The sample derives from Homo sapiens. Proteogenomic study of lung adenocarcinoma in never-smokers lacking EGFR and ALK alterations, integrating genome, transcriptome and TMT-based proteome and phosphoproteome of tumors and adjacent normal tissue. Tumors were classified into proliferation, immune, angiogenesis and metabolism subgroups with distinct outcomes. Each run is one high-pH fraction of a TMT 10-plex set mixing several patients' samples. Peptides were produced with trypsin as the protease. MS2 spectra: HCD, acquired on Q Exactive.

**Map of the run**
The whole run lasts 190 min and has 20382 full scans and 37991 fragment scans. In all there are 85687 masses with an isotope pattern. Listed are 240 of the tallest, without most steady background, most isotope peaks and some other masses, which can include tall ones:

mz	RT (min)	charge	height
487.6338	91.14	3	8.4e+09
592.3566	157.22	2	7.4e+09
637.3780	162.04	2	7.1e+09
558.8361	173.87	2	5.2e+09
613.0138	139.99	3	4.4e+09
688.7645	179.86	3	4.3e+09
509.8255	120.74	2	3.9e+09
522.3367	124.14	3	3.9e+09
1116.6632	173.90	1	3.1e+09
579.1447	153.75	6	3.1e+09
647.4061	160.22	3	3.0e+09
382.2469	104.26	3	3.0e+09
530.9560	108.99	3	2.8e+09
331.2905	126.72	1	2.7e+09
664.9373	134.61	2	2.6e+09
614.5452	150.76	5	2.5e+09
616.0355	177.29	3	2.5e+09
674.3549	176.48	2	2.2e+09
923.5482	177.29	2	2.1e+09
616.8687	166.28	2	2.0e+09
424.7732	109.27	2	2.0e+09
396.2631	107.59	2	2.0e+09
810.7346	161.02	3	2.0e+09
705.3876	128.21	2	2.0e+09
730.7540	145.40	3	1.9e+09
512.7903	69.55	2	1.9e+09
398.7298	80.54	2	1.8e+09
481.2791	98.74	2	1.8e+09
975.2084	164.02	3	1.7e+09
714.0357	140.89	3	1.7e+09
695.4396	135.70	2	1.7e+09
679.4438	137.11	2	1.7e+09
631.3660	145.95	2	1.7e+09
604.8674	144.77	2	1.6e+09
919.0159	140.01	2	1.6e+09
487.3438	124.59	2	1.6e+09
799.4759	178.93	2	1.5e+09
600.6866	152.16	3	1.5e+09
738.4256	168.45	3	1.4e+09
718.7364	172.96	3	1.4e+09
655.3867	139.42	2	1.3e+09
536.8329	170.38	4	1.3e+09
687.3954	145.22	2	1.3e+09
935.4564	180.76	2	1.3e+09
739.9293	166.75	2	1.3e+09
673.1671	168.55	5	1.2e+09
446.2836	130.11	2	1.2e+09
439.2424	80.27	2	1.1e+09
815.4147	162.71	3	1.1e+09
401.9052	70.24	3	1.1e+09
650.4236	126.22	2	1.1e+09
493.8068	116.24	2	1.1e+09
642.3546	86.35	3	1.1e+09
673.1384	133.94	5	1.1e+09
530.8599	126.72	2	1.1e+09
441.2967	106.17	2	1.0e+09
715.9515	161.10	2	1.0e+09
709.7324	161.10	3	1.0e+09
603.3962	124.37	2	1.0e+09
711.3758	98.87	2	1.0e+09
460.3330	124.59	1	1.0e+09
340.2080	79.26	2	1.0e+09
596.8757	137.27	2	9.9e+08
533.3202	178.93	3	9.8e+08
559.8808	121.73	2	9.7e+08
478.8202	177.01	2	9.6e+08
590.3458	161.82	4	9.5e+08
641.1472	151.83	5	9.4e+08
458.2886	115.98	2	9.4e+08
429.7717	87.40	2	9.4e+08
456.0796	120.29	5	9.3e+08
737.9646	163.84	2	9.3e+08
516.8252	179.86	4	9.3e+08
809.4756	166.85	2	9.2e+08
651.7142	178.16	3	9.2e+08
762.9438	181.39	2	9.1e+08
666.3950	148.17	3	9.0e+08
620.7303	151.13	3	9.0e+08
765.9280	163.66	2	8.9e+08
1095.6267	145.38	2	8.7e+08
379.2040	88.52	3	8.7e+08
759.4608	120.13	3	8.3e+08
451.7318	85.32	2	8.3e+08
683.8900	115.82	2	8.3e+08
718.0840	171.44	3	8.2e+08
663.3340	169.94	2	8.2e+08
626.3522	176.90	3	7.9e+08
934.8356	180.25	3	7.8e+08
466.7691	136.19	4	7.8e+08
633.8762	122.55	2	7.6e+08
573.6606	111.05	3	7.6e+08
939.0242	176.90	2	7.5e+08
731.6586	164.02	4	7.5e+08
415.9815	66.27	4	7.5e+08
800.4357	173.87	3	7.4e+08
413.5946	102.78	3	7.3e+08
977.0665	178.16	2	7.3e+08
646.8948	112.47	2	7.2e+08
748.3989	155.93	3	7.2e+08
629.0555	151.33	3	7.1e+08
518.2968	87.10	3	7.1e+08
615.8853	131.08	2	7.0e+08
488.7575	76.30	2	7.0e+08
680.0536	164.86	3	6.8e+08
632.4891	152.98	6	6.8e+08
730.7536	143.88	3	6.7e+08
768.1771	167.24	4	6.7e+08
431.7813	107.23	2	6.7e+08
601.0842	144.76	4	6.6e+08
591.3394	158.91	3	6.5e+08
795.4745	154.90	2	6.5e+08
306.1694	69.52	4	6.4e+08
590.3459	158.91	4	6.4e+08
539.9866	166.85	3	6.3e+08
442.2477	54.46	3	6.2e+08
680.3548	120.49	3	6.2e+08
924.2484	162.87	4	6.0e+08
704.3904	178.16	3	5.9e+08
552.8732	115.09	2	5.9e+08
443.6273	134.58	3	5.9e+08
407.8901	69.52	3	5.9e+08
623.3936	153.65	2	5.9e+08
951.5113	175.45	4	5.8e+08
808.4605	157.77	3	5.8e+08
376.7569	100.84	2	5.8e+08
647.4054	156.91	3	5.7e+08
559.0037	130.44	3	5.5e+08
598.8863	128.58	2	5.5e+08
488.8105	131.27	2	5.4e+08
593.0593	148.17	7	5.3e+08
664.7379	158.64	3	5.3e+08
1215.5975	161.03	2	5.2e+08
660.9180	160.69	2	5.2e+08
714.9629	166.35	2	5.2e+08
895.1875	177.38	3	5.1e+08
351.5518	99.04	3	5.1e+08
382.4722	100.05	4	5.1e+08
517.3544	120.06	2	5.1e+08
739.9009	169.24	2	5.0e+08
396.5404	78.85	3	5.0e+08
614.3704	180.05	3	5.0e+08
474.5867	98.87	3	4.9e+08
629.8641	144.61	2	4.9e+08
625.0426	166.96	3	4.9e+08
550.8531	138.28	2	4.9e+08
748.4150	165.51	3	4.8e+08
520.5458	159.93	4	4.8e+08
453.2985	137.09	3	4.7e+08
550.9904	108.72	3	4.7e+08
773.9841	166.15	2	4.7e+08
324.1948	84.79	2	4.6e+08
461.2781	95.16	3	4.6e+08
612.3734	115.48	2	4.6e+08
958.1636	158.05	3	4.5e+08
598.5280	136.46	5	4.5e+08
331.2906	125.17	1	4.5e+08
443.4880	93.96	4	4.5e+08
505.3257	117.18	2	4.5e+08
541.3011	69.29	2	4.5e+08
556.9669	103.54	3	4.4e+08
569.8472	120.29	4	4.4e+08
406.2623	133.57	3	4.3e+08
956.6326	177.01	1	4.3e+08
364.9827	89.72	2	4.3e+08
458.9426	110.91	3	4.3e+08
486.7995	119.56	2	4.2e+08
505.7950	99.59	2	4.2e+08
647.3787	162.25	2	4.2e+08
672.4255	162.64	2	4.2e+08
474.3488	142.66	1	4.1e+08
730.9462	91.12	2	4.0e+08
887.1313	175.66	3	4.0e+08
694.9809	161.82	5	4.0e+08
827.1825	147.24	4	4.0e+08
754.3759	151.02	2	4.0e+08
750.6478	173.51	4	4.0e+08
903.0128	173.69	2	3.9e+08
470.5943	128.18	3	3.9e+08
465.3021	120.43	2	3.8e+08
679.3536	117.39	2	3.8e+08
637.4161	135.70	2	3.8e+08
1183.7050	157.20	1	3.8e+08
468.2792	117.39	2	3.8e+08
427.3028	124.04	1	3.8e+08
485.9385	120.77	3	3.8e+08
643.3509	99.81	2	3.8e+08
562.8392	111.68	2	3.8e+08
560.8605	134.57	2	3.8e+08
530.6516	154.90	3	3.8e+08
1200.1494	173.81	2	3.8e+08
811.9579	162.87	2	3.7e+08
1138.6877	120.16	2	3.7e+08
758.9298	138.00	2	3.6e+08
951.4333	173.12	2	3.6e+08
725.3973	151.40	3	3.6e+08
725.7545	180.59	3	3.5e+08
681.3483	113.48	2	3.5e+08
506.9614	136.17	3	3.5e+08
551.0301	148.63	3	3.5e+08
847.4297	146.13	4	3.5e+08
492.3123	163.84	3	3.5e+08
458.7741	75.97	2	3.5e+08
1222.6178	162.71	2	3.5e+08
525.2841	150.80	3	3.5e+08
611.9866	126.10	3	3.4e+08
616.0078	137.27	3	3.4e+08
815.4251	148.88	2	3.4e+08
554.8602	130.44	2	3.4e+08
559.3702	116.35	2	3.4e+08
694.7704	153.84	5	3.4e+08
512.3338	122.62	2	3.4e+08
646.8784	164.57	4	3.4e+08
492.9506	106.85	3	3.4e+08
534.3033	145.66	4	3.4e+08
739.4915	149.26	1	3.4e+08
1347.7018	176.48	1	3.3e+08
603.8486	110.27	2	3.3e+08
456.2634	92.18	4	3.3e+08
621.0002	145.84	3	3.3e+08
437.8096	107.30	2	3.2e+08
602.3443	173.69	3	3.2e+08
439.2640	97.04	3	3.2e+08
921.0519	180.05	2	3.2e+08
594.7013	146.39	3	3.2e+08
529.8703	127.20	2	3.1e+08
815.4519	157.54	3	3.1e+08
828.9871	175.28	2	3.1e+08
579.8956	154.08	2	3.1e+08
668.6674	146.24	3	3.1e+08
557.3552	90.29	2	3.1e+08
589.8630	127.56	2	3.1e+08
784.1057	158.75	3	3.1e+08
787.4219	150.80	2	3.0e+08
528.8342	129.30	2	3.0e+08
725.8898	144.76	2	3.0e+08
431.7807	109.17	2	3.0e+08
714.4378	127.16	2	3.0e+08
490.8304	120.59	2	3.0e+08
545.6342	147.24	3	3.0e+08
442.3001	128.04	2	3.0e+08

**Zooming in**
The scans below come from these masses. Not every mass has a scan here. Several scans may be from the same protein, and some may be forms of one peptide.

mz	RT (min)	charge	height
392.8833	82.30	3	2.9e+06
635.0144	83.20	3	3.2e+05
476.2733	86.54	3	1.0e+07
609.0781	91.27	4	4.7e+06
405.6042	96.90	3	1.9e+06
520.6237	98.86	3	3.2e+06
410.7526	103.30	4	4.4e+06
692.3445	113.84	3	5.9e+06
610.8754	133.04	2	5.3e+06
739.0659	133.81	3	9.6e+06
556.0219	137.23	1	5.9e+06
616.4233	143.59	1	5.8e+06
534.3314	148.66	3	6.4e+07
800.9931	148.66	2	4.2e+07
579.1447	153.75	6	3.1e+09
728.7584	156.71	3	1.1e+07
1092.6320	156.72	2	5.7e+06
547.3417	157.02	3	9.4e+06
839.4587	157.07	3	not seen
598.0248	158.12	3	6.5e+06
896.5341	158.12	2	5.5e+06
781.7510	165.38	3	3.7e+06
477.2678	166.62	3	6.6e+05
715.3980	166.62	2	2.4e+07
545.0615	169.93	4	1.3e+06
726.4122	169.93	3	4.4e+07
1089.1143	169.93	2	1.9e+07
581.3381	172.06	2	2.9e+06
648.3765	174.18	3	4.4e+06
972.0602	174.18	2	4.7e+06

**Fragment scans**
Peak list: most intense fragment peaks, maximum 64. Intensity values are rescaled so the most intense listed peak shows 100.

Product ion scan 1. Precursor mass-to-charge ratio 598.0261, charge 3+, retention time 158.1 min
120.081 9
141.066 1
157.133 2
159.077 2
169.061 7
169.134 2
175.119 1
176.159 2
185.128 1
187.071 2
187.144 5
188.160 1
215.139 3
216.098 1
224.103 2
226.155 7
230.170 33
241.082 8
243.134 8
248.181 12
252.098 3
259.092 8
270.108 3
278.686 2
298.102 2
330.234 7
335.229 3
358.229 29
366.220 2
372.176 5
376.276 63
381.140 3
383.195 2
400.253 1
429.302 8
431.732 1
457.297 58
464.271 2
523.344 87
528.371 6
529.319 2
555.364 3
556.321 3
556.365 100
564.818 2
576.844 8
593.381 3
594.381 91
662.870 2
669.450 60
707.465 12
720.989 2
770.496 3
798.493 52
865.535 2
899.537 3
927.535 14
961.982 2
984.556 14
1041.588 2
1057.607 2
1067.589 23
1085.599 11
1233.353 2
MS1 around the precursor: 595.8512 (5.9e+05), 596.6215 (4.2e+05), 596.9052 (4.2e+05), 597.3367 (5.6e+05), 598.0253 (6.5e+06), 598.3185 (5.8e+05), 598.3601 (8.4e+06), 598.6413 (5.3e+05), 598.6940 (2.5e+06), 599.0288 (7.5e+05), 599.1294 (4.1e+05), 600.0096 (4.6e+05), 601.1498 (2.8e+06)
Likeliest peptide: (tmt)-QVVLEEGTIAFK(tmt), probability 99%
Source protein: Platelet glycoprotein 4 (CD36, P16671)
Peak annotations: y1 +K(tmt) at 376.276 | y2 +F at 523.344 | y3 +A at 594.381 | y4 +I at 707.465 | y6 +GT at 865.535 | b1 +(tmt)-Q at 358.229 | b2 +V at 457.297 | b3 +V at 556.365 | b4 +L at 669.450 | b5 +E at 798.493 | b6 +E at 927.535 | b7 +G at 984.556 | b8 +T at 1085.599 | b8-H2O at 1067.589 | a1 at 330.234 | a2 at 429.302 | a3 at 528.371 | a5 at 770.496 | a6 at 899.537 | a8 at 1057.607 | int(GT-H2O) at 141.066 | int(IA-CO) at 157.133 | int(GT) at 159.077 | int(EG-H2O) at 169.061 | int(IA) at 185.128 | int(EG) at 187.071 | int(TI-CO) at 187.144 | int(TI) at 215.139 | int(EE-H2O) at 241.082 | int(LE) at 243.134 | int(EE) at 259.092 | int(LEE) at 372.176 | imm. F at 120.081 | whole tag at 230.170

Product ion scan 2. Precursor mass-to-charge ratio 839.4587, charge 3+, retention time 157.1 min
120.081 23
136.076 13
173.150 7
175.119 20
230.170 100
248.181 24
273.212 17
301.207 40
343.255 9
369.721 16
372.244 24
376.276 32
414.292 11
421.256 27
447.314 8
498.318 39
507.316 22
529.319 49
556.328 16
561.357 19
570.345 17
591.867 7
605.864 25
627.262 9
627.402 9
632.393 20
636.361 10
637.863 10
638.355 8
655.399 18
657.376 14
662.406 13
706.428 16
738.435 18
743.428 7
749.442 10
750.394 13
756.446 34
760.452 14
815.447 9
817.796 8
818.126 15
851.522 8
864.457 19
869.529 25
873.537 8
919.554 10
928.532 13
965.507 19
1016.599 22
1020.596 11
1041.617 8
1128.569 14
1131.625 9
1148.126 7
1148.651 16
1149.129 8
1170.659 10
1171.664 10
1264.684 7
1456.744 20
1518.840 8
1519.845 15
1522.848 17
Likeliest peptide: none found

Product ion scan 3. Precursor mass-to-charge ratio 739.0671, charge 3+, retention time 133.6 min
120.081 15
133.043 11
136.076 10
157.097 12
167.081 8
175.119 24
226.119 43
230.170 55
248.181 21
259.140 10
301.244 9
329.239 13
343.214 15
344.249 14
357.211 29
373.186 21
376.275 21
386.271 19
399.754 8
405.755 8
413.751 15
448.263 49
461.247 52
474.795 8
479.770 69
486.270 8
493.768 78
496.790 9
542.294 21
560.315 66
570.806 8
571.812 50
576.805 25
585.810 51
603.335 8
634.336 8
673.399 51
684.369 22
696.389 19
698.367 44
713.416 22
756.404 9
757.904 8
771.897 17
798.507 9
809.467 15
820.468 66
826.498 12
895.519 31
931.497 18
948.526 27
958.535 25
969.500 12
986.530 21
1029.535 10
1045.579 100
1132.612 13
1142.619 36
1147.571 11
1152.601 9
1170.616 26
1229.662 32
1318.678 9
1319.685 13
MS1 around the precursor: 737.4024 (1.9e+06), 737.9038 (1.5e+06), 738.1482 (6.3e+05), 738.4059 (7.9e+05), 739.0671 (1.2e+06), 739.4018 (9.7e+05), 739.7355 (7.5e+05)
Likeliest peptide: (tmt)-RPTELC(cam)PSPQFIVGGATR, probability 99%
Source protein: Calpain-8 (CAPN8, A6NHC0)
Peak annotations: y1 +R at 175.119 | y5 at 461.247 | y6 +V at 560.315 | y7 +I at 673.399 | y8 +F at 820.468 | y9 +Q at 948.526 | y10 +P at 1045.579 | y11 +S at 1132.612 | y12 +P at 1229.662 | b1 +(tmt)-R at 386.271 | b4 +PTE at 713.416 | b4^2+ at 357.211 | b5 +L at 826.498 | b5^2+ at 413.751 | b6 +C(cam) at 986.530 | b6^2+ at 493.768 | b7^2+ +P at 542.294 | b8 +S at 1170.616 | b8^2+ at 585.810 | b9^2+ +P at 634.336 | b10^2+ +Q at 698.367 | b11^2+ +F at 771.897 | y2-NH3 at 259.140 | y9-NH3 at 931.497 | b4-NH3 at 696.389 | b5-NH3 at 809.467 | b6-NH3 at 969.500 | b8-H2O at 1152.601 | b8-H2O^2+ at 576.805 | a5 at 798.507 | a6 at 958.535 | a8 at 1142.619 | int(VG) at 157.097 | int(PQ) at 226.119 | int(PQF) at 373.186 | int(PQFI) at 486.270 | imm. F at 120.081 | imm. C(cam) at 133.043 | whole tag at 230.170

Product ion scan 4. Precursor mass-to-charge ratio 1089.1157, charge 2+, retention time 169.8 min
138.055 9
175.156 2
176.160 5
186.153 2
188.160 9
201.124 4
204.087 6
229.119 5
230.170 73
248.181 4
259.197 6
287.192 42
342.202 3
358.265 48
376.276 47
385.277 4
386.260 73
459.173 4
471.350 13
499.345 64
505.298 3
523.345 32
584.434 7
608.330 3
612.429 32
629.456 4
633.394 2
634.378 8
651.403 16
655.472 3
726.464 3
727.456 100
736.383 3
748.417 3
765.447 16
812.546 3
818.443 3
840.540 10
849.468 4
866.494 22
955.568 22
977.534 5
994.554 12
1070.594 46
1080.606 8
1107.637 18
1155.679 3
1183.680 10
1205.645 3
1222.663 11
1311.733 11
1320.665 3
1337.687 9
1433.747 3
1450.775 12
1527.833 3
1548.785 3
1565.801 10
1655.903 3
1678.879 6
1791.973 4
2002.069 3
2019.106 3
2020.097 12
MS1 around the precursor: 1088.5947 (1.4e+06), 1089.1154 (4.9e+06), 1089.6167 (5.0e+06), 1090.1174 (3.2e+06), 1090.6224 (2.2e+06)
Likeliest peptide: (tmt)-GVLLDIDDLQTNQFK(tmt), probability 99%
Source protein: Ras GTPase-activating-like protein IQGAP2 (IQGAP2, Q13576)
Peak annotations: y1 +K(tmt) at 376.276 | y2 +F at 523.345 | y3 +Q at 651.403 | y4 +N at 765.447 | y5 +T at 866.494 | y6 +Q at 994.554 | y7 +L at 1107.637 | y8 +D at 1222.663 | y9 +D at 1337.687 | y10 +I at 1450.775 | y11 +D at 1565.801 | y12 +L at 1678.879 | y13 +L at 1791.973 | b1 +(tmt)-G at 287.192 | b2 +V at 386.260 | b3 +L at 499.345 | b4 +L at 612.429 | b5 +D at 727.456 | b6 +I at 840.540 | b7 +D at 955.568 | b8 +D at 1070.594 | b9 +L at 1183.680 | b10 +Q at 1311.733 | y3-H2O at 633.394 | y3-NH3 at 634.378 | y4-NH3 at 748.417 | y5-NH3 at 849.468 | y6-NH3 at 977.534 | y8-NH3 at 1205.645 | y9-NH3 at 1320.665 | y10-NH3 at 1433.747 | y11-NH3 at 1548.785 | a1 at 259.197 | a2 at 358.265 | a3 at 471.350 | a4 at 584.434 | a6 at 812.546 | a9 at 1155.679 | precursor-NH3^2+ at 1080.606 | int(LD-CO) at 201.124 | int(LD) at 229.119 | int(LLD) at 342.202 | int(DIDD) at 459.173 | whole tag at 230.170

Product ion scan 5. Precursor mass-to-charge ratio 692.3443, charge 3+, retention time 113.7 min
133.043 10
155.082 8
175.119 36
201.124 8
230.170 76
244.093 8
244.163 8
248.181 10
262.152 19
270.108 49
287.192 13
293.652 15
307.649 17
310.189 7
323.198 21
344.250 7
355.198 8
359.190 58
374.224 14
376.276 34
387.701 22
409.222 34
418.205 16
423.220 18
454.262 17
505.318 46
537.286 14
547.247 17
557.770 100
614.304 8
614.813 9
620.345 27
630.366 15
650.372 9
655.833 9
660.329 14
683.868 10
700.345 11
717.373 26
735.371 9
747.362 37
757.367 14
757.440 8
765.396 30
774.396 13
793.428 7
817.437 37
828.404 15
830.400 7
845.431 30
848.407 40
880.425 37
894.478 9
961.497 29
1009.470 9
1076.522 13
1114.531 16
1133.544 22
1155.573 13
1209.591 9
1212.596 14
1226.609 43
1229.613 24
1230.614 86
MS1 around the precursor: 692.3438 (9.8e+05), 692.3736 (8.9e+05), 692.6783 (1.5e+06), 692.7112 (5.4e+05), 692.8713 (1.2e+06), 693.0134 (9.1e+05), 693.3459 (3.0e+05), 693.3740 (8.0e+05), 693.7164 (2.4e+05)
Likeliest peptide: (tmt)-RESDGAPGDLTSLENER, probability 99%
Source protein: Sorbin and SH3 domain-containing protein 1 (SORBS1, Q9BX66)
Peak annotations: y1 +R at 175.119 | y3 +NE at 418.205 | y4 +E at 547.247 | y5 +L at 660.329 | y6 +S at 747.362 | y7 +T at 848.407 | y8 +L at 961.497 | y9 +D at 1076.522 | y10 +G at 1133.544 | b4 at 717.373 | b4^2+ at 359.190 | b5 +G at 774.396 | b5^2+ at 387.701 | b6 +A at 845.431 | b6^2+ at 423.220 | b9 +PGD at 1114.531 | b9^2+ at 557.770 | y7-H2O at 830.400 | y11-H2O at 1212.596 | b4-NH3 at 700.345 | b5-NH3 at 757.367 | b6-NH3 at 828.404 | b11-H2O^2+ at 655.833 | a6 at 817.437 | int(PG) at 155.082 | int(SL) at 201.124 | int(EN) at 244.093 | int(PGD) at 270.108 | whole tag at 230.170

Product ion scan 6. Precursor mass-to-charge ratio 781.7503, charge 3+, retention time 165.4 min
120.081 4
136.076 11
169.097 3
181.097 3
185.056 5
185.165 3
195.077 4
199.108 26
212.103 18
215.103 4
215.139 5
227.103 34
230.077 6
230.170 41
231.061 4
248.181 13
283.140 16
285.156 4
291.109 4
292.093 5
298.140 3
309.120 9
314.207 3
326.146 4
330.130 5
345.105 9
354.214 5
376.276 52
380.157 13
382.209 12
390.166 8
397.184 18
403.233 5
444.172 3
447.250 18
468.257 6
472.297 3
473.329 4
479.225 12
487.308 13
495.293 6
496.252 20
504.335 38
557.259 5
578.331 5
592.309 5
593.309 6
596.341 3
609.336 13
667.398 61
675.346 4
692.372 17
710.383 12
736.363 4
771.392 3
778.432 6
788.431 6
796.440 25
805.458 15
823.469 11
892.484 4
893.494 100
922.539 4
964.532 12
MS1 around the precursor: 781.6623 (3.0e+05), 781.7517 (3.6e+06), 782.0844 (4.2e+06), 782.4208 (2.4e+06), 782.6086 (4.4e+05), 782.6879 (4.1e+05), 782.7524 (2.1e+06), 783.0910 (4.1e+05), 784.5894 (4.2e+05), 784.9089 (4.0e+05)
Likeliest peptide: NPNAVLTLVDDNLAPEYQK(tmt), probability 99%
Source protein: Ras GTPase-activating-like protein IQGAP2 (IQGAP2, Q13576)
Peak annotations: y1 +K(tmt) at 376.276 | y2 +Q at 504.335 | y3 +Y at 667.398 | y4 +E at 796.440 | y5 +P at 893.494 | y5^2+ at 447.250 | y6 +A at 964.532 | b2 +NP at 212.103 | b3 +N at 326.146 | b4 +A at 397.184 | b5 +V at 496.252 | b6 +L at 609.336 | b7 +T at 710.383 | b8 +L at 823.469 | b9 +V at 922.539 | y2-NH3 at 487.308 | y4-H2O at 778.432 | b2-NH3 at 195.077 | b3-NH3 at 309.120 | b4-NH3 at 380.157 | b5-NH3 at 479.225 | b6-NH3 at 592.309 | b7-H2O at 692.372 | b8-H2O at 805.458 | a5 at 468.257 | int(AP) at 169.097 | int(PE-CO) at 199.108 | int(VD) at 215.103 | int(LT) at 215.139 | int(PE) at 227.103 | int(DN) at 230.077 | int(DD) at 231.061 | int(PNA) at 283.140 | int(NAV) at 285.156 | int(APE) at 298.140 | int(VLT) at 314.207 | int(VDD) at 330.130 | int(DDN) at 345.105 | int(PNAV) at 382.209 | int(PEY) at 390.166 | int(VDDN) at 444.172 | int(PNAVL) at 495.293 | int(PNAVLT) at 596.341 | imm. Y at 136.076 | whole tag at 230.170

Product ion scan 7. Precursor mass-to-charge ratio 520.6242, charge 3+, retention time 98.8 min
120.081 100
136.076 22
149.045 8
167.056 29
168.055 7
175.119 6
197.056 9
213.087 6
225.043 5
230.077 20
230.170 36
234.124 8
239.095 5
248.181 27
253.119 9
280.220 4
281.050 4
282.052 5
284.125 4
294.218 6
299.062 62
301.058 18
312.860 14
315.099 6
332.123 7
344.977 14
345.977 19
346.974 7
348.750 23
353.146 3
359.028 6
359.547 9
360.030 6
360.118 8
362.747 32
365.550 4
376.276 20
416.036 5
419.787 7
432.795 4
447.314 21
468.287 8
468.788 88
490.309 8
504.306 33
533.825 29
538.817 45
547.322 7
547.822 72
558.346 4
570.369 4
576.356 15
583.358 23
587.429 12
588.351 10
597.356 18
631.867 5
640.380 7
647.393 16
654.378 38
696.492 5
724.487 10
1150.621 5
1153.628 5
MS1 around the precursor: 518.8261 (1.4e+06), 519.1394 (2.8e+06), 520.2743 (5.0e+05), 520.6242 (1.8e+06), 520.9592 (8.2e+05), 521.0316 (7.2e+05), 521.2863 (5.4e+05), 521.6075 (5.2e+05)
Likeliest peptide: (tmt)-K(tmt)HPDASVNFS, probability 99%
Source protein: High mobility group protein B1 (HMGB1, P09429)
Peak annotations: y2 +FS at 253.119 | b1 +(tmt)-K(tmt) at 587.429 | b1^2+ at 294.218 | b2 +H at 724.487 | b2^2+ at 362.747 | b4^2+ +PD at 468.788 | b5^2+ +A at 504.306 | b6^2+ +S at 547.822 | b7^2+ +V at 597.356 | b8^2+ +N at 654.378 | b6-H2O^2+ at 538.817 | b7-H2O^2+ at 588.351 | a2 at 696.492 | int(PD) at 213.087 | int(PDA) at 284.125 | imm. F at 120.081 | whole tag at 230.170

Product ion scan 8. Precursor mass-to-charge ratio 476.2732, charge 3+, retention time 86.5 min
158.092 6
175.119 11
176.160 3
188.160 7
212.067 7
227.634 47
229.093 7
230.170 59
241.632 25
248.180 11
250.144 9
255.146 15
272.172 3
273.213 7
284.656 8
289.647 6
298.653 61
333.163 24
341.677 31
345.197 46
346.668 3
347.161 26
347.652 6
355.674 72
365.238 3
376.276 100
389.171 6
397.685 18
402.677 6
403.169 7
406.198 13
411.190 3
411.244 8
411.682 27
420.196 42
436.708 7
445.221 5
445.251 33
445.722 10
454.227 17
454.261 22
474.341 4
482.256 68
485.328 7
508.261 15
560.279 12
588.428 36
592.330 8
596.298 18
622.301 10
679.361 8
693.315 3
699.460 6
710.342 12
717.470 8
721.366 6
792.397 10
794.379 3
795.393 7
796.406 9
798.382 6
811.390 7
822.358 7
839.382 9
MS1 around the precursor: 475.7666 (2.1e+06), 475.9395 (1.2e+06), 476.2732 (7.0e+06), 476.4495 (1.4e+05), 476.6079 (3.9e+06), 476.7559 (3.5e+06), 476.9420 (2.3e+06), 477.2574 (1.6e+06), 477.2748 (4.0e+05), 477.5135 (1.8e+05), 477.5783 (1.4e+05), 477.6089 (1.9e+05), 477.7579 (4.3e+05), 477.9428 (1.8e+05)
Likeliest peptide: (tmt)-DHNNEIVK(tmt), probability 99%
Source protein: Ras GTPase-activating-like protein IQGAP2 (IQGAP2, Q13576)
Peak annotations: y1 +K(tmt) at 376.276 | y3 +IV at 588.428 | y4 +E at 717.470 | b1 +(tmt)-D at 345.197 | b2 +H at 482.256 | b2^2+ at 241.632 | b3 +N at 596.298 | b3^2+ at 298.653 | b4 +N at 710.342 | b4^2+ at 355.674 | b5 +E at 839.382 | b5^2+ at 420.196 | y4-H2O at 699.460 | b3-H2O^2+ at 289.647 | b4-NH3 at 693.315 | b4-H2O^2+ at 346.668 | b4-NH3^2+ at 347.161 | b5-NH3 at 822.358 | b5-H2O^2+ at 411.190 | b5-NH3^2+ at 411.682 | a2 at 454.261 | a5 at 811.390 | int(NN) at 229.093 | whole tag at 230.170

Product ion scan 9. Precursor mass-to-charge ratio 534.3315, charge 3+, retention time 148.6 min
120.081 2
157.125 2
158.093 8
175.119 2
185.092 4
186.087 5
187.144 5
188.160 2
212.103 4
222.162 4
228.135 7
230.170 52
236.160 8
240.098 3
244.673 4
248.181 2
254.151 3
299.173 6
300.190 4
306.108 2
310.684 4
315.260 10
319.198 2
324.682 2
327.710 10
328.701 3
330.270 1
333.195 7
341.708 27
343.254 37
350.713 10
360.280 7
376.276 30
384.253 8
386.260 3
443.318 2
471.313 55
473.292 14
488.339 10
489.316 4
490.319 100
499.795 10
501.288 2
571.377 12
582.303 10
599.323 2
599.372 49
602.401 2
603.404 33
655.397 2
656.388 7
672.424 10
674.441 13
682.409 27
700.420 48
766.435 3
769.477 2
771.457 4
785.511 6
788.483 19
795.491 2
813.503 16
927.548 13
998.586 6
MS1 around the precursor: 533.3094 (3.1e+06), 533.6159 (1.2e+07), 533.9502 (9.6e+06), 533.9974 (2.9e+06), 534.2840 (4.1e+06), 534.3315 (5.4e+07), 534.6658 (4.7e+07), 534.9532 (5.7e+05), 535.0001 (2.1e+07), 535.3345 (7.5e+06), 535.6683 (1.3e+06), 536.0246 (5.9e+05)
Likeliest peptide: (tmt)-LQQTLNALNK(tmt), probability 99%
Source protein: Ras GTPase-activating-like protein IQGAP2 (IQGAP2, Q13576)
Peak annotations: y1 +K(tmt) at 376.276 | y2 +N at 490.319 | y3 +L at 603.404 | y4 +A at 674.441 | y5 +N at 788.483 | b1 +(tmt)-L at 343.254 | b2 +Q at 471.313 | b3 +Q at 599.372 | b4 +T at 700.420 | b5 +L at 813.503 | b6 +N at 927.548 | b7 +A at 998.586 | y2-NH3 at 473.292 | y5-NH3 at 771.457 | b4-H2O at 682.409 | b5-H2O at 795.491 | a1 at 315.260 | a2 at 443.318 | a3 at 571.377 | a4 at 672.424 | a5 at 785.511 | int(NA-CO) at 158.093 | int(NA) at 186.087 | int(LN) at 228.135 | int(LNA) at 299.173 | whole tag at 230.170

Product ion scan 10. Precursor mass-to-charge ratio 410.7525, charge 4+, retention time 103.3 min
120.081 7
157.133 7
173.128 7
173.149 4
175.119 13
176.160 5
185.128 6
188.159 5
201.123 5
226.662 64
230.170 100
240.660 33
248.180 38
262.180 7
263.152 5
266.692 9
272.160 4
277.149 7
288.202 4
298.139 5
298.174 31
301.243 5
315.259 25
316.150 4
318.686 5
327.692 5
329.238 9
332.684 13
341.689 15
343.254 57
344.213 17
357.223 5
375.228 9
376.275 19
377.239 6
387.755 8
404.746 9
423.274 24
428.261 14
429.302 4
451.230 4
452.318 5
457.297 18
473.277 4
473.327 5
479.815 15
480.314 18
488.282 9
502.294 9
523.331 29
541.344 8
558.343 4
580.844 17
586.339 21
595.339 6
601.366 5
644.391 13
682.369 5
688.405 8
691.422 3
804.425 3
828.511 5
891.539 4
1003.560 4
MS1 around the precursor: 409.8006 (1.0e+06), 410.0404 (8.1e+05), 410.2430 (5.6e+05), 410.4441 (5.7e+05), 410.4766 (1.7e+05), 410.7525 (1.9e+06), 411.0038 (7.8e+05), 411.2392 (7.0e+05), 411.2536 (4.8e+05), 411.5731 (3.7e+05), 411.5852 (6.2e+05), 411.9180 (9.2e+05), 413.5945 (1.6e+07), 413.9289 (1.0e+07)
Likeliest peptide: (tmt)-LHDSLAIERK(tmt), probability 99%
Source protein: Signal peptidase complex subunit 2 (SPCS2, Q15005)
Peak annotations: y1 +K(tmt) at 376.275 | y2^2+ +R at 266.692 | y4^2+ +IE at 387.755 | y5^2+ +A at 423.274 | y6^2+ +L at 479.815 | y7^2+ +S at 523.331 | y8^2+ +D at 580.844 | b1 +(tmt)-L at 343.254 | b2 +H at 480.314 | b2^2+ at 240.660 | b3 +D at 595.339 | b3^2+ at 298.174 | b4 +S at 682.369 | b4^2+ at 341.689 | y3-NH3 at 644.391 | y5-NH3 at 828.511 | b4-H2O^2+ at 332.684 | a1 at 315.259 | a2 at 452.318 | int(LA-CO) at 157.133 | int(SL-CO) at 173.128 | int(LA) at 185.128 | int(SL) at 201.123 | int(SLA) at 272.160 | int(DSL-H2O) at 298.139 | int(DSL) at 316.150 | whole tag at 230.170

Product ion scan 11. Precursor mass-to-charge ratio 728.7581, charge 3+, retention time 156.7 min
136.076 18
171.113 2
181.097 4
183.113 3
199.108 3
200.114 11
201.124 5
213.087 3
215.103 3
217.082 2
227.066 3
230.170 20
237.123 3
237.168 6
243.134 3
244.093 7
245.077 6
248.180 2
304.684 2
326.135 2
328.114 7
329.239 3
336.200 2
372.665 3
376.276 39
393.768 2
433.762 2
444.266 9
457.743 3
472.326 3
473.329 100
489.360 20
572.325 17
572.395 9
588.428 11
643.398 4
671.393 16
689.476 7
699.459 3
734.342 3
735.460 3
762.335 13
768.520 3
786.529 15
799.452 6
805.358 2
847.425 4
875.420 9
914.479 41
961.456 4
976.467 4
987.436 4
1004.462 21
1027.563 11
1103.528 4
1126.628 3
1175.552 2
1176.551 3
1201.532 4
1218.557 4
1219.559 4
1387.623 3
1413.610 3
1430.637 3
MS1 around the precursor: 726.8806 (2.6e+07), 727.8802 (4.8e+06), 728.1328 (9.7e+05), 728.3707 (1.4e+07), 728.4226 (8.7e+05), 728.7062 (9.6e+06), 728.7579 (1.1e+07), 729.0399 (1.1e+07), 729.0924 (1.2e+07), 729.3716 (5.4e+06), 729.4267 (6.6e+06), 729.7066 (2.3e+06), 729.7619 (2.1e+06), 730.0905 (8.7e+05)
Likeliest peptide: (tmt)-VDQVQDIVTGNPTVIK(tmt), probability 99%
Source protein: Ras GTPase-activating-like protein IQGAP2 (IQGAP2, Q13576)
Peak annotations: y1 +K(tmt) at 376.276 | y2 +I at 489.360 | y3 +V at 588.428 | y4 +T at 689.476 | y5 +P at 786.529 | y5^2+ at 393.768 | b1 +(tmt)-V at 329.239 | b2 +D at 444.266 | b3 +Q at 572.325 | b4 +V at 671.393 | b5 +Q at 799.452 | b6 +D at 914.479 | b7 +I at 1027.563 | b8 +V at 1126.628 | y5-H2O at 768.520 | a4 at 643.398 | whole tag at 230.170

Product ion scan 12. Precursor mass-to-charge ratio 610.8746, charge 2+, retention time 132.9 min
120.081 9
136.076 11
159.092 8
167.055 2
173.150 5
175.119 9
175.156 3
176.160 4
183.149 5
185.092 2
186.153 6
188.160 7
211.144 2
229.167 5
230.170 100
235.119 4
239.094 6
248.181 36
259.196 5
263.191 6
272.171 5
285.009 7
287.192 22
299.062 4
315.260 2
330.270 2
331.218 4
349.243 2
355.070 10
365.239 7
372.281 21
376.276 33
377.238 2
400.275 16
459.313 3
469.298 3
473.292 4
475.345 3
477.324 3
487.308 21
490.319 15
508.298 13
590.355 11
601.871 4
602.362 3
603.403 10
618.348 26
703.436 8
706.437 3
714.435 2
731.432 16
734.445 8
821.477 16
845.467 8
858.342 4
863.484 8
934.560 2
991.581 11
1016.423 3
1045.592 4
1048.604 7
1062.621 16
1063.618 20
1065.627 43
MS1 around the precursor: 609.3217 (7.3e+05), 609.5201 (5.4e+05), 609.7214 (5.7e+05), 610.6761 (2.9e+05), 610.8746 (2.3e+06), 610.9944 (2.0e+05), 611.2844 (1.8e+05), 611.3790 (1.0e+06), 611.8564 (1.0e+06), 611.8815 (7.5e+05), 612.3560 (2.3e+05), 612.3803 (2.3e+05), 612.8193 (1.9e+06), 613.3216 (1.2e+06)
Likeliest peptide: (tmt)-GISMLNK(tmt), probability 99%
Source protein: Inter-alpha-trypsin inhibitor heavy chain H3 (ITIH3, Q06033)
Peak annotations: y1 +K(tmt) at 376.276 | y2 +N at 490.319 | y3 +L at 603.403 | y4 +M at 734.445 | y5 +S at 821.477 | y6 +I at 934.560 | b1 +(tmt)-G at 287.192 | b2 +I at 400.275 | b3 +S at 487.308 | b4 +M at 618.348 | b5 +L at 731.432 | b6 +N at 845.467 | y2-NH3 at 473.292 | b3-H2O at 469.298 | a1 at 259.196 | a2 at 372.281 | a3 at 459.313 | a4 at 590.355 | a5 at 703.436 | precursor-H2O^2+ at 601.871 | precursor-NH3^2+ at 602.362 | whole tag at 230.170

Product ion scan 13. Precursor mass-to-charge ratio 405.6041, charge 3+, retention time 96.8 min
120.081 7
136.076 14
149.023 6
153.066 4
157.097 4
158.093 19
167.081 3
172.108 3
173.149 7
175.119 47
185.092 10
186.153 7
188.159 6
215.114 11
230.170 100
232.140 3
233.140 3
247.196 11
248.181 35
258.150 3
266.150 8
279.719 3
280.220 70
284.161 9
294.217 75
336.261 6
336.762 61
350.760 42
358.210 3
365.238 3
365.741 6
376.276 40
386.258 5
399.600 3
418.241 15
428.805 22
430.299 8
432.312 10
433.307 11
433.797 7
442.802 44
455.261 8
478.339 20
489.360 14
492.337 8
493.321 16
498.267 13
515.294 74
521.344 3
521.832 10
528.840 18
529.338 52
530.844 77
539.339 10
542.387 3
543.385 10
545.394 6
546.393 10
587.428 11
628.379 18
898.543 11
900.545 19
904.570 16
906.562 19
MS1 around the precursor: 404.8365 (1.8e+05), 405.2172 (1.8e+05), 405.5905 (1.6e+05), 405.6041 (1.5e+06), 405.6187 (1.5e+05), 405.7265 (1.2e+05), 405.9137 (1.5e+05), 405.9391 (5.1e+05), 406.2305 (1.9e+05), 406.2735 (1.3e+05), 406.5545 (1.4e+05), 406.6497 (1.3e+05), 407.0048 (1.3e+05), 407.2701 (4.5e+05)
Likeliest peptide: (tmt)-K(tmt)IPSVGR, probability 99%
Source protein: Peroxidasin homolog (PXDN, Q92626)
Peak annotations: y1 +R at 175.119 | y2 +G at 232.140 | y4 +SV at 418.241 | y5 +P at 515.294 | y5^2+ at 258.150 | y6 +I at 628.379 | b1 +(tmt)-K(tmt) at 587.428 | b1^2+ at 294.217 | b2^2+ +I at 350.760 | b4^2+ +PS at 442.802 | b5^2+ +V at 492.337 | y1-NH3 at 158.093 | y2-NH3 at 215.114 | y5-NH3 at 498.267 | b4-H2O^2+ at 433.797 | precursor-H2O^3+ at 399.600 | int(PSV-H2O) at 266.150 | int(PSV) at 284.161 | whole tag at 230.170

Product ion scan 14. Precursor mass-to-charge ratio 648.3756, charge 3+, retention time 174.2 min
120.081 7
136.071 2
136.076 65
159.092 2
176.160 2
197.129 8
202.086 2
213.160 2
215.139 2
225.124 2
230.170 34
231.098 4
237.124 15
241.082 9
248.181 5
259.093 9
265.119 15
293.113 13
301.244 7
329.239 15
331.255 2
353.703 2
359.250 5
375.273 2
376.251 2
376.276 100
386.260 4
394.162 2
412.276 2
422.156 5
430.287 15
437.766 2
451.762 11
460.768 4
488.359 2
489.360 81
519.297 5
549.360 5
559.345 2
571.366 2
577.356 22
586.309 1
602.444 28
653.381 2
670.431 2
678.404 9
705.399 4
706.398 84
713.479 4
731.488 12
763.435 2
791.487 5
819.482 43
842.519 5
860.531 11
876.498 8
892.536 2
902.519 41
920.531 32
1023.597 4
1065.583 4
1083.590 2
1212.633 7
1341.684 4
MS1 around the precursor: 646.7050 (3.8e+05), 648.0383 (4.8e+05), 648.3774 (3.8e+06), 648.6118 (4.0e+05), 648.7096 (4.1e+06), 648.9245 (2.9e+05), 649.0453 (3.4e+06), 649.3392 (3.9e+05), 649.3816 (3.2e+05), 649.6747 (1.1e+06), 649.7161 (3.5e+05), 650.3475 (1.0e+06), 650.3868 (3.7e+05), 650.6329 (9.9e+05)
Likeliest peptide: (tmt)-VTFELTYEELLK(tmt), probability 99%
Source protein: Inter-alpha-trypsin inhibitor heavy chain H3 (ITIH3, Q06033)
Peak annotations: y1 +K(tmt) at 376.276 | y2 +L at 489.360 | y3 +L at 602.444 | y4 +E at 731.488 | y5 +E at 860.531 | y6 +Y at 1023.597 | b1 +(tmt)-V at 329.239 | b2 +T at 430.287 | b3 +F at 577.356 | b4 +E at 706.398 | b5 +L at 819.482 | b6 +T at 920.531 | b7 +Y at 1083.590 | b8 +E at 1212.633 | b9 +E at 1341.684 | y1-NH3 at 359.250 | y4-H2O at 713.479 | y5-H2O at 842.519 | b2-H2O at 412.276 | b3-H2O at 559.345 | b6-H2O at 902.519 | b7-H2O at 1065.583 | a1 at 301.244 | a3 at 549.360 | a4 at 678.404 | a5 at 791.487 | a6 at 892.536 | int(LT-H2O) at 197.129 | int(LT) at 215.139 | int(EE-CO) at 231.098 | int(TY-CO) at 237.124 | int(EE-H2O) at 241.082 | int(EE) at 259.093 | int(TY) at 265.119 | int(YE) at 293.113 | int(TYE) at 394.162 | int(YEE) at 422.156 | imm. F at 120.081 | imm. Y at 136.076 | whole tag at 230.170

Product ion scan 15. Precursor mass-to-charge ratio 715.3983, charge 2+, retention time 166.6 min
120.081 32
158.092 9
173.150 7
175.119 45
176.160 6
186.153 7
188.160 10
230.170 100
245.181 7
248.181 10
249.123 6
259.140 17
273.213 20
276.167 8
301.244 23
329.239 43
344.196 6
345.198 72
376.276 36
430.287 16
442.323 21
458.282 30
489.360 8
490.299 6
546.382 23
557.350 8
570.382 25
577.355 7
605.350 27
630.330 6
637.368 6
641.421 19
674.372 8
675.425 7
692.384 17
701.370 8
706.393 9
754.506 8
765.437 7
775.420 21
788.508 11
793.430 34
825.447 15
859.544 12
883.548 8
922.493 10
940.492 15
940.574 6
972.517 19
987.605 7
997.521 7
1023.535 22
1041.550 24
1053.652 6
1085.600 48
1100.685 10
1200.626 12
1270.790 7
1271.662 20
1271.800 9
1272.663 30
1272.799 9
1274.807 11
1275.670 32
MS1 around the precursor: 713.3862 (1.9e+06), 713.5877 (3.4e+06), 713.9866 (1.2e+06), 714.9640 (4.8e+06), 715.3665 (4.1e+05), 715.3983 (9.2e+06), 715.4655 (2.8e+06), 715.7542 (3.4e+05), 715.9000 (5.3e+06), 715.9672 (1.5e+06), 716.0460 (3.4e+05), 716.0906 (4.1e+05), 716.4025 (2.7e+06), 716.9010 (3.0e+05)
Likeliest peptide: (tmt)-DLFSTFTITR, probability 99%
Source protein: Lysosomal alpha-mannosidase (MAN2B1, O00754)
Peak annotations: y1 +R at 175.119 | y2 +T at 276.167 | y4 +TI at 490.299 | y5 +F at 637.368 | y7 +ST at 825.447 | y8 +F at 972.517 | y9 +L at 1085.600 | b1 +(tmt)-D at 345.198 | b2 +L at 458.282 | b3 +F at 605.350 | b4 +S at 692.384 | b5 +T at 793.430 | b6 +F at 940.492 | b7 +T at 1041.550 | y1-NH3 at 158.092 | y2-NH3 at 259.140 | b4-H2O at 674.372 | b5-H2O at 775.420 | b6-H2O at 922.493 | b7-H2O at 1023.535 | a2 at 430.287 | a3 at 577.355 | a5 at 765.437 | precursor-H2O^2+ at 706.393 | int(TF) at 249.123 | imm. F at 120.081 | whole tag at 230.170
Probable second peptide in the scan: (tmt)-VLQALEGLK(tmt)/2 at m/z 714.96, with y1 at 376.276 | b2 at 442.323 | y2 at 489.360 | y3 at 546.382 | b3 at 570.382 | b4 at 641.421 | y4 at 675.425 | b5 at 754.506 | y5 at 788.508 | y6 at 859.544 | b6 at 883.548 | b7 at 940.574 | y7 at 987.605 | b8 at 1053.652 | y8 at 1100.685

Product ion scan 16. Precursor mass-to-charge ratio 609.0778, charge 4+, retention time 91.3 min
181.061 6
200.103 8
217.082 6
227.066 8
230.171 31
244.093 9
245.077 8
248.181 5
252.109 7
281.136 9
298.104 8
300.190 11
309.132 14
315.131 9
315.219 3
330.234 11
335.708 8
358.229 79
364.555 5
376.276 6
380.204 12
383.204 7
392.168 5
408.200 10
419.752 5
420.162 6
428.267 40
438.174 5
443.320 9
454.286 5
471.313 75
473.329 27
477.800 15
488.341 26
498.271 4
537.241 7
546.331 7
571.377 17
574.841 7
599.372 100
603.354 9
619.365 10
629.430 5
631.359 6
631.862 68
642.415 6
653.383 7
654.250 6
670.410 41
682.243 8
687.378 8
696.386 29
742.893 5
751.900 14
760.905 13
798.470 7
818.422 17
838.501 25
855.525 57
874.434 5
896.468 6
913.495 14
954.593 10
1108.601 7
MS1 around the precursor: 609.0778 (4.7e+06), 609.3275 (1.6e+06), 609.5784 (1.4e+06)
Likeliest peptide: (tmt)-QLQAQDEEGGGHVPERPK(tmt), probability 99%
Source protein: Lymphocyte-specific protein 1 (LSP1, P33241)
Peak annotations: y1 +K(tmt) at 376.276 | y2 +P at 473.329 | y3 +R at 629.430 | y3^2+ at 315.219 | y5 +PE at 855.525 | y5^2+ at 428.267 | y6 +V at 954.593 | y6^2+ at 477.800 | y7^2+ +H at 546.331 | y7^3+ at 364.555 | y8^2+ +G at 574.841 | y9^2+ +G at 603.354 | y10^2+ +G at 631.862 | y11^2+ +E at 696.386 | y12^2+ +E at 760.905 | y13^2+ +D at 818.422 | b1 +(tmt)-Q at 358.229 | b2 +L at 471.313 | b3 +Q at 599.372 | b4 +A at 670.410 | b5 +Q at 798.470 | b6 +D at 913.495 | y5-NH3 at 838.501 | y5-NH3^2+ at 419.752 | y11-H2O^2+ at 687.378 | y12-H2O^2+ at 751.900 | b2-NH3 at 454.286 | b4-NH3 at 653.383 | b6-NH3 at 896.468 | a1 at 330.234 | a2 at 443.320 | a3 at 571.377 | a4 at 642.415 | int(QA) at 200.103 | int(DE-CO) at 217.082 | int(DE-H2O) at 227.066 | int(QD) at 244.093 | int(DE) at 245.077 | int(GGH) at 252.109 | int(GGGH) at 309.132 | int(AQD) at 315.131 | int(PER) at 383.204 | whole tag at 230.171

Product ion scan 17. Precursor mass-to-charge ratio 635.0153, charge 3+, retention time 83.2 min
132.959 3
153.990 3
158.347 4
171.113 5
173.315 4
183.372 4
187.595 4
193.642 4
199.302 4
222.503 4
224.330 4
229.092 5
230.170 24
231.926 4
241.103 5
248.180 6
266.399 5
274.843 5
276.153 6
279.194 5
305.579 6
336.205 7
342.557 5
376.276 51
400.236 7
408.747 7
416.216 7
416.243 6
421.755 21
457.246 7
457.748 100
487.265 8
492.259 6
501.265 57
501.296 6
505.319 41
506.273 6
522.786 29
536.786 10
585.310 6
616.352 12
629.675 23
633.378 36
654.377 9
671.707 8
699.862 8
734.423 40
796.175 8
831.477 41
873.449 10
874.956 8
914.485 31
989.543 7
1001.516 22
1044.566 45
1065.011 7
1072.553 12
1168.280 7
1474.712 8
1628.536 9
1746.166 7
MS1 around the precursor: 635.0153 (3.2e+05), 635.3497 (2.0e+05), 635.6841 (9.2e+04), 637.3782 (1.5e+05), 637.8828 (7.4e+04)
Likeliest peptide: (tmt)-RVGEQDSAPTQEK(tmt), probability 99%
Source protein: Sorbin and SH3 domain-containing protein 1 (SORBS1, Q9BX66)
Peak annotations: y1 +K(tmt) at 376.276 | y2 +E at 505.319 | y3 +Q at 633.378 | y4 +T at 734.423 | y5 +P at 831.477 | y5^2+ at 416.243 | y7 +SA at 989.543 | b1^2+ +(tmt)-R at 193.642 | b4^2+ +VGE at 336.205 | b5^2+ +Q at 400.236 | b6 +D at 914.485 | b6^2+ at 457.748 | b7 +S at 1001.516 | b7^2+ at 501.265 | b8 +A at 1072.553 | b8^2+ at 536.786 | b9^2+ +P at 585.310 | b11^2+ +TQ at 699.862 | y3-NH3 at 616.352 | b4-NH3 at 654.377 | b7-H2O^2+ at 492.259 | a8 at 1044.566 | whole tag at 230.170

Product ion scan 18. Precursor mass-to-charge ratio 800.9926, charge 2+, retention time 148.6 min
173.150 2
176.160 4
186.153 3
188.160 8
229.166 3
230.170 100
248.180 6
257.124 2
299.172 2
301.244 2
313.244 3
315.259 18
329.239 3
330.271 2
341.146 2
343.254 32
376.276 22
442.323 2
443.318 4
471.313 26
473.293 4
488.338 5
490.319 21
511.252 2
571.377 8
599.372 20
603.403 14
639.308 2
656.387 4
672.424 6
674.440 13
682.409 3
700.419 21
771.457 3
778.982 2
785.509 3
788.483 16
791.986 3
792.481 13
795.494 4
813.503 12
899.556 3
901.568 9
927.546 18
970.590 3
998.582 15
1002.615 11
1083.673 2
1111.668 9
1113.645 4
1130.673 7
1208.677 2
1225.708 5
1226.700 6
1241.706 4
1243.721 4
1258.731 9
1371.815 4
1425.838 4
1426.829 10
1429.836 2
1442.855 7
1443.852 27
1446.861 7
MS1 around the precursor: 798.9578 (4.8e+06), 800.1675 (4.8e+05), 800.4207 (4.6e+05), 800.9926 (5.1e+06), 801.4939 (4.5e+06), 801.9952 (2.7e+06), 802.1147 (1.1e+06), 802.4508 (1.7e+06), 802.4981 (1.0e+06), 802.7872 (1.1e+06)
The same neutral mass as scan 9, in a different charge state and at about the same time. The peaks in common include scan 9's b5, b6, b7, y1, y2, y3, y4 and y5.
Likeliest peptide: (tmt)-LQQTLNALNK(tmt), probability 99%
Source protein: Ras GTPase-activating-like protein IQGAP2 (IQGAP2, Q13576)
Peak annotations: y1 +K(tmt) at 376.276 | y2 +N at 490.319 | y3 +L at 603.403 | y4 +A at 674.440 | y5 +N at 788.483 | y6 +L at 901.568 | y7 +T at 1002.615 | y8 +Q at 1130.673 | y9 +Q at 1258.731 | b1 +(tmt)-L at 343.254 | b2 +Q at 471.313 | b3 +Q at 599.372 | b4 +T at 700.419 | b5 +L at 813.503 | b6 +N at 927.546 | b7 +A at 998.582 | b8 +L at 1111.668 | b9 +N at 1225.708 | y2-NH3 at 473.293 | y5-NH3 at 771.457 | y8-NH3 at 1113.645 | y9-NH3 at 1241.706 | b4-H2O at 682.409 | b5-H2O at 795.494 | b9-NH3 at 1208.677 | a1 at 315.259 | a2 at 443.318 | a3 at 571.377 | a4 at 672.424 | a5 at 785.509 | a6 at 899.556 | a7 at 970.590 | a8 at 1083.673 | precursor-H2O^2+ at 791.986 | precursor-NH3^2+ at 792.481 | int(QQ) at 257.124 | int(LNA) at 299.172 | whole tag at 230.170

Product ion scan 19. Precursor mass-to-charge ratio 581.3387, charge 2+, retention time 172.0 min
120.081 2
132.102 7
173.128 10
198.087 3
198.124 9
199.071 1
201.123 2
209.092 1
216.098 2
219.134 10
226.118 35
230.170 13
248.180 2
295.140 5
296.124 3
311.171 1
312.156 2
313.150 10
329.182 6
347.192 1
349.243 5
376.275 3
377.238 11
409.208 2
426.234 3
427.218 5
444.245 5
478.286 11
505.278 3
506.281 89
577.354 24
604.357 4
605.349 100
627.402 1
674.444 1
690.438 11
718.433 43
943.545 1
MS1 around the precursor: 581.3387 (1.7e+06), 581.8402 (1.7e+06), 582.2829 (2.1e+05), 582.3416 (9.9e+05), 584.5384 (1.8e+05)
Likeliest peptide: (tmt)-FEVIPQSI, probability 99%
Source protein: Transmembrane 9 superfamily member 4 (TM9SF4, Q92544)
Peak annotations: y1 +I at 132.102 | y2 +S at 219.134 | y3 +Q at 347.192 | y4 +P at 444.245 | b1 +(tmt)-F at 377.238 | b2 +E at 506.281 | b3 +V at 605.349 | b4 +I at 718.433 | b6 +PQ at 943.545 | y2-H2O at 201.123 | y3-H2O at 329.182 | y4-H2O at 426.234 | y4-NH3 at 427.218 | a1 at 349.243 | a2 at 478.286 | a3 at 577.354 | a4 at 690.438 | int(QS-H2O) at 198.087 | int(PQ-CO) at 198.124 | int(QS) at 216.098 | int(PQ) at 226.118 | int(PQS-H2O) at 295.140 | int(PQS) at 313.150 | imm. F at 120.081 | whole tag at 230.170

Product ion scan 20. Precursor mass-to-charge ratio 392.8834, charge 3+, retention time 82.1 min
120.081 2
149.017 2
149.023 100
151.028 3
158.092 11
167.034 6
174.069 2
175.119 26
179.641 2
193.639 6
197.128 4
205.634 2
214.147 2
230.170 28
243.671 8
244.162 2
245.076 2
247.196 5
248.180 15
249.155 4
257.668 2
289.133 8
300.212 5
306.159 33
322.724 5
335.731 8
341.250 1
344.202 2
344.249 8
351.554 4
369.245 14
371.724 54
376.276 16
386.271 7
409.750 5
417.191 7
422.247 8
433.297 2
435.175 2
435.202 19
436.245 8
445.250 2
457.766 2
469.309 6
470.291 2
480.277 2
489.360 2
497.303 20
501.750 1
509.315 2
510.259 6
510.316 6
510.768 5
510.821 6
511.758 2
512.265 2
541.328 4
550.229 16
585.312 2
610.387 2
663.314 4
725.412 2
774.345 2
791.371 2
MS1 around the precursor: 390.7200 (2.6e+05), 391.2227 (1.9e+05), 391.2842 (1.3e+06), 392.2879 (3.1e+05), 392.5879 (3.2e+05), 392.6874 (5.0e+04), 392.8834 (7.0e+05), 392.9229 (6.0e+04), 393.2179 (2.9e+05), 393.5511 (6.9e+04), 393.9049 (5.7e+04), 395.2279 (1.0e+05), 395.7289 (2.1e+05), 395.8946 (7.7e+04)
Likeliest peptide: (tmt)-RQLDEMR, probability 99%
Source protein: Phosphatidylinositol transfer protein alpha isoform (PITPNA, Q00169)
Peak annotations: y1 +R at 175.119 | y2 +M at 306.159 | y3 +E at 435.202 | y4 +D at 550.229 | y5 +L at 663.314 | y6 +Q at 791.371 | b1 +(tmt)-R at 386.271 | b1^2+ at 193.639 | b2^2+ +Q at 257.668 | b4^2+ +LD at 371.724 | b5^2+ +E at 436.245 | y1-NH3 at 158.092 | y2-NH3 at 289.133 | y3-H2O at 417.191 | y6-NH3 at 774.345 | b2-NH3 at 497.303 | b2-NH3^2+ at 249.155 | b3-NH3 at 610.387 | b4-NH3 at 725.412 | int(DE) at 245.076 | whole tag at 230.170

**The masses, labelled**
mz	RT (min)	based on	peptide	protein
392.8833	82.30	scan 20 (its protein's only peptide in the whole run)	(tmt)-RQLDEMR	PITPNA (rests on one peptide)
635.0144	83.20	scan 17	(tmt)-RVGEQDSAPTQEK(tmt)	SORBS1
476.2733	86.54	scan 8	(tmt)-DHNNEIVK(tmt)	IQGAP2
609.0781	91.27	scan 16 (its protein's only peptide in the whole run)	(tmt)-QLQAQDEEGGGHVPERPK(tmt)	LSP1 (rests on one peptide)
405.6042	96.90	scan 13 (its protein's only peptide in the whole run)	(tmt)-K(tmt)IPSVGR	PXDN (rests on one peptide)
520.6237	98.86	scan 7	(tmt)-K(tmt)HPDASVNFS	HMGB1
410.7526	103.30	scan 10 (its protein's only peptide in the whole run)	(tmt)-LHDSLAIERK(tmt)	SPCS2 (rests on one peptide)
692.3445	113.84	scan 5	(tmt)-RESDGAPGDLTSLENER	SORBS1
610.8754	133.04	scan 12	(tmt)-GISMLNK(tmt)	ITIH3
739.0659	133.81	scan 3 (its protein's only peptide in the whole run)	(tmt)-RPTELC(cam)PSPQFIVGGATR	CAPN8 (rests on one peptide)
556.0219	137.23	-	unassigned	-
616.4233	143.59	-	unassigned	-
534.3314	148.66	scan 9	(tmt)-LQQTLNALNK(tmt)	IQGAP2
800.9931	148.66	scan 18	(tmt)-LQQTLNALNK(tmt)	IQGAP2
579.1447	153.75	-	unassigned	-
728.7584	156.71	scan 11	(tmt)-VDQVQDIVTGNPTVIK(tmt)	IQGAP2
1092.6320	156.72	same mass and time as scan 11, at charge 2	(tmt)-VDQVQDIVTGNPTVIK(tmt)	IQGAP2
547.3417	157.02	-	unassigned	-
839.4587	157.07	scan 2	unassigned	-
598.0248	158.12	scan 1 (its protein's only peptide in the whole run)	(tmt)-QVVLEEGTIAFK(tmt)	CD36 (rests on one peptide)
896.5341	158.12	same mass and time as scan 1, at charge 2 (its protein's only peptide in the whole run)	(tmt)-QVVLEEGTIAFK(tmt)	CD36 (rests on one peptide)
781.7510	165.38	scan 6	NPNAVLTLVDDNLAPEYQK(tmt)	IQGAP2
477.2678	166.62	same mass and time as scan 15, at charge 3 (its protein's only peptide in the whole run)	(tmt)-DLFSTFTITR	MAN2B1 (rests on one peptide)
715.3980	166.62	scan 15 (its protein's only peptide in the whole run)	(tmt)-DLFSTFTITR	MAN2B1 (rests on one peptide)
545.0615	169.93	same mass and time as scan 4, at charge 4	(tmt)-GVLLDIDDLQTNQFK(tmt)	IQGAP2
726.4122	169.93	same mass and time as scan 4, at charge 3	(tmt)-GVLLDIDDLQTNQFK(tmt)	IQGAP2
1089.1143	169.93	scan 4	(tmt)-GVLLDIDDLQTNQFK(tmt)	IQGAP2
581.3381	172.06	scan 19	(tmt)-FEVIPQSI	TM9SF4
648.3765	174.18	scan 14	(tmt)-VTFELTYEELLK(tmt)	ITIH3
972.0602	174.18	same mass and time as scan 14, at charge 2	(tmt)-VTFELTYEELLK(tmt)	ITIH3

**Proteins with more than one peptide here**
- Scans 4, 6, 8, 9, 11 and 18: 5 peptides of Ras GTPase-activating-like protein IQGAP2 (IQGAP2, Q13576). These scans cover residues 239-257, 749-756, 951-966, 1421-1430 and 1490-1504 of its 1575 residues.
- Scans 5 and 17: 2 peptides of Sorbin and SH3 domain-containing protein 1 (SORBS1, Q9BX66). These scans cover residues 335-347 and 663-679 of its 1292 residues.
- Scans 12 and 14: 2 peptides of Inter-alpha-trypsin inhibitor heavy chain H3 (ITIH3, Q06033). These scans cover residues 150-161 and 369-375 of its 890 residues.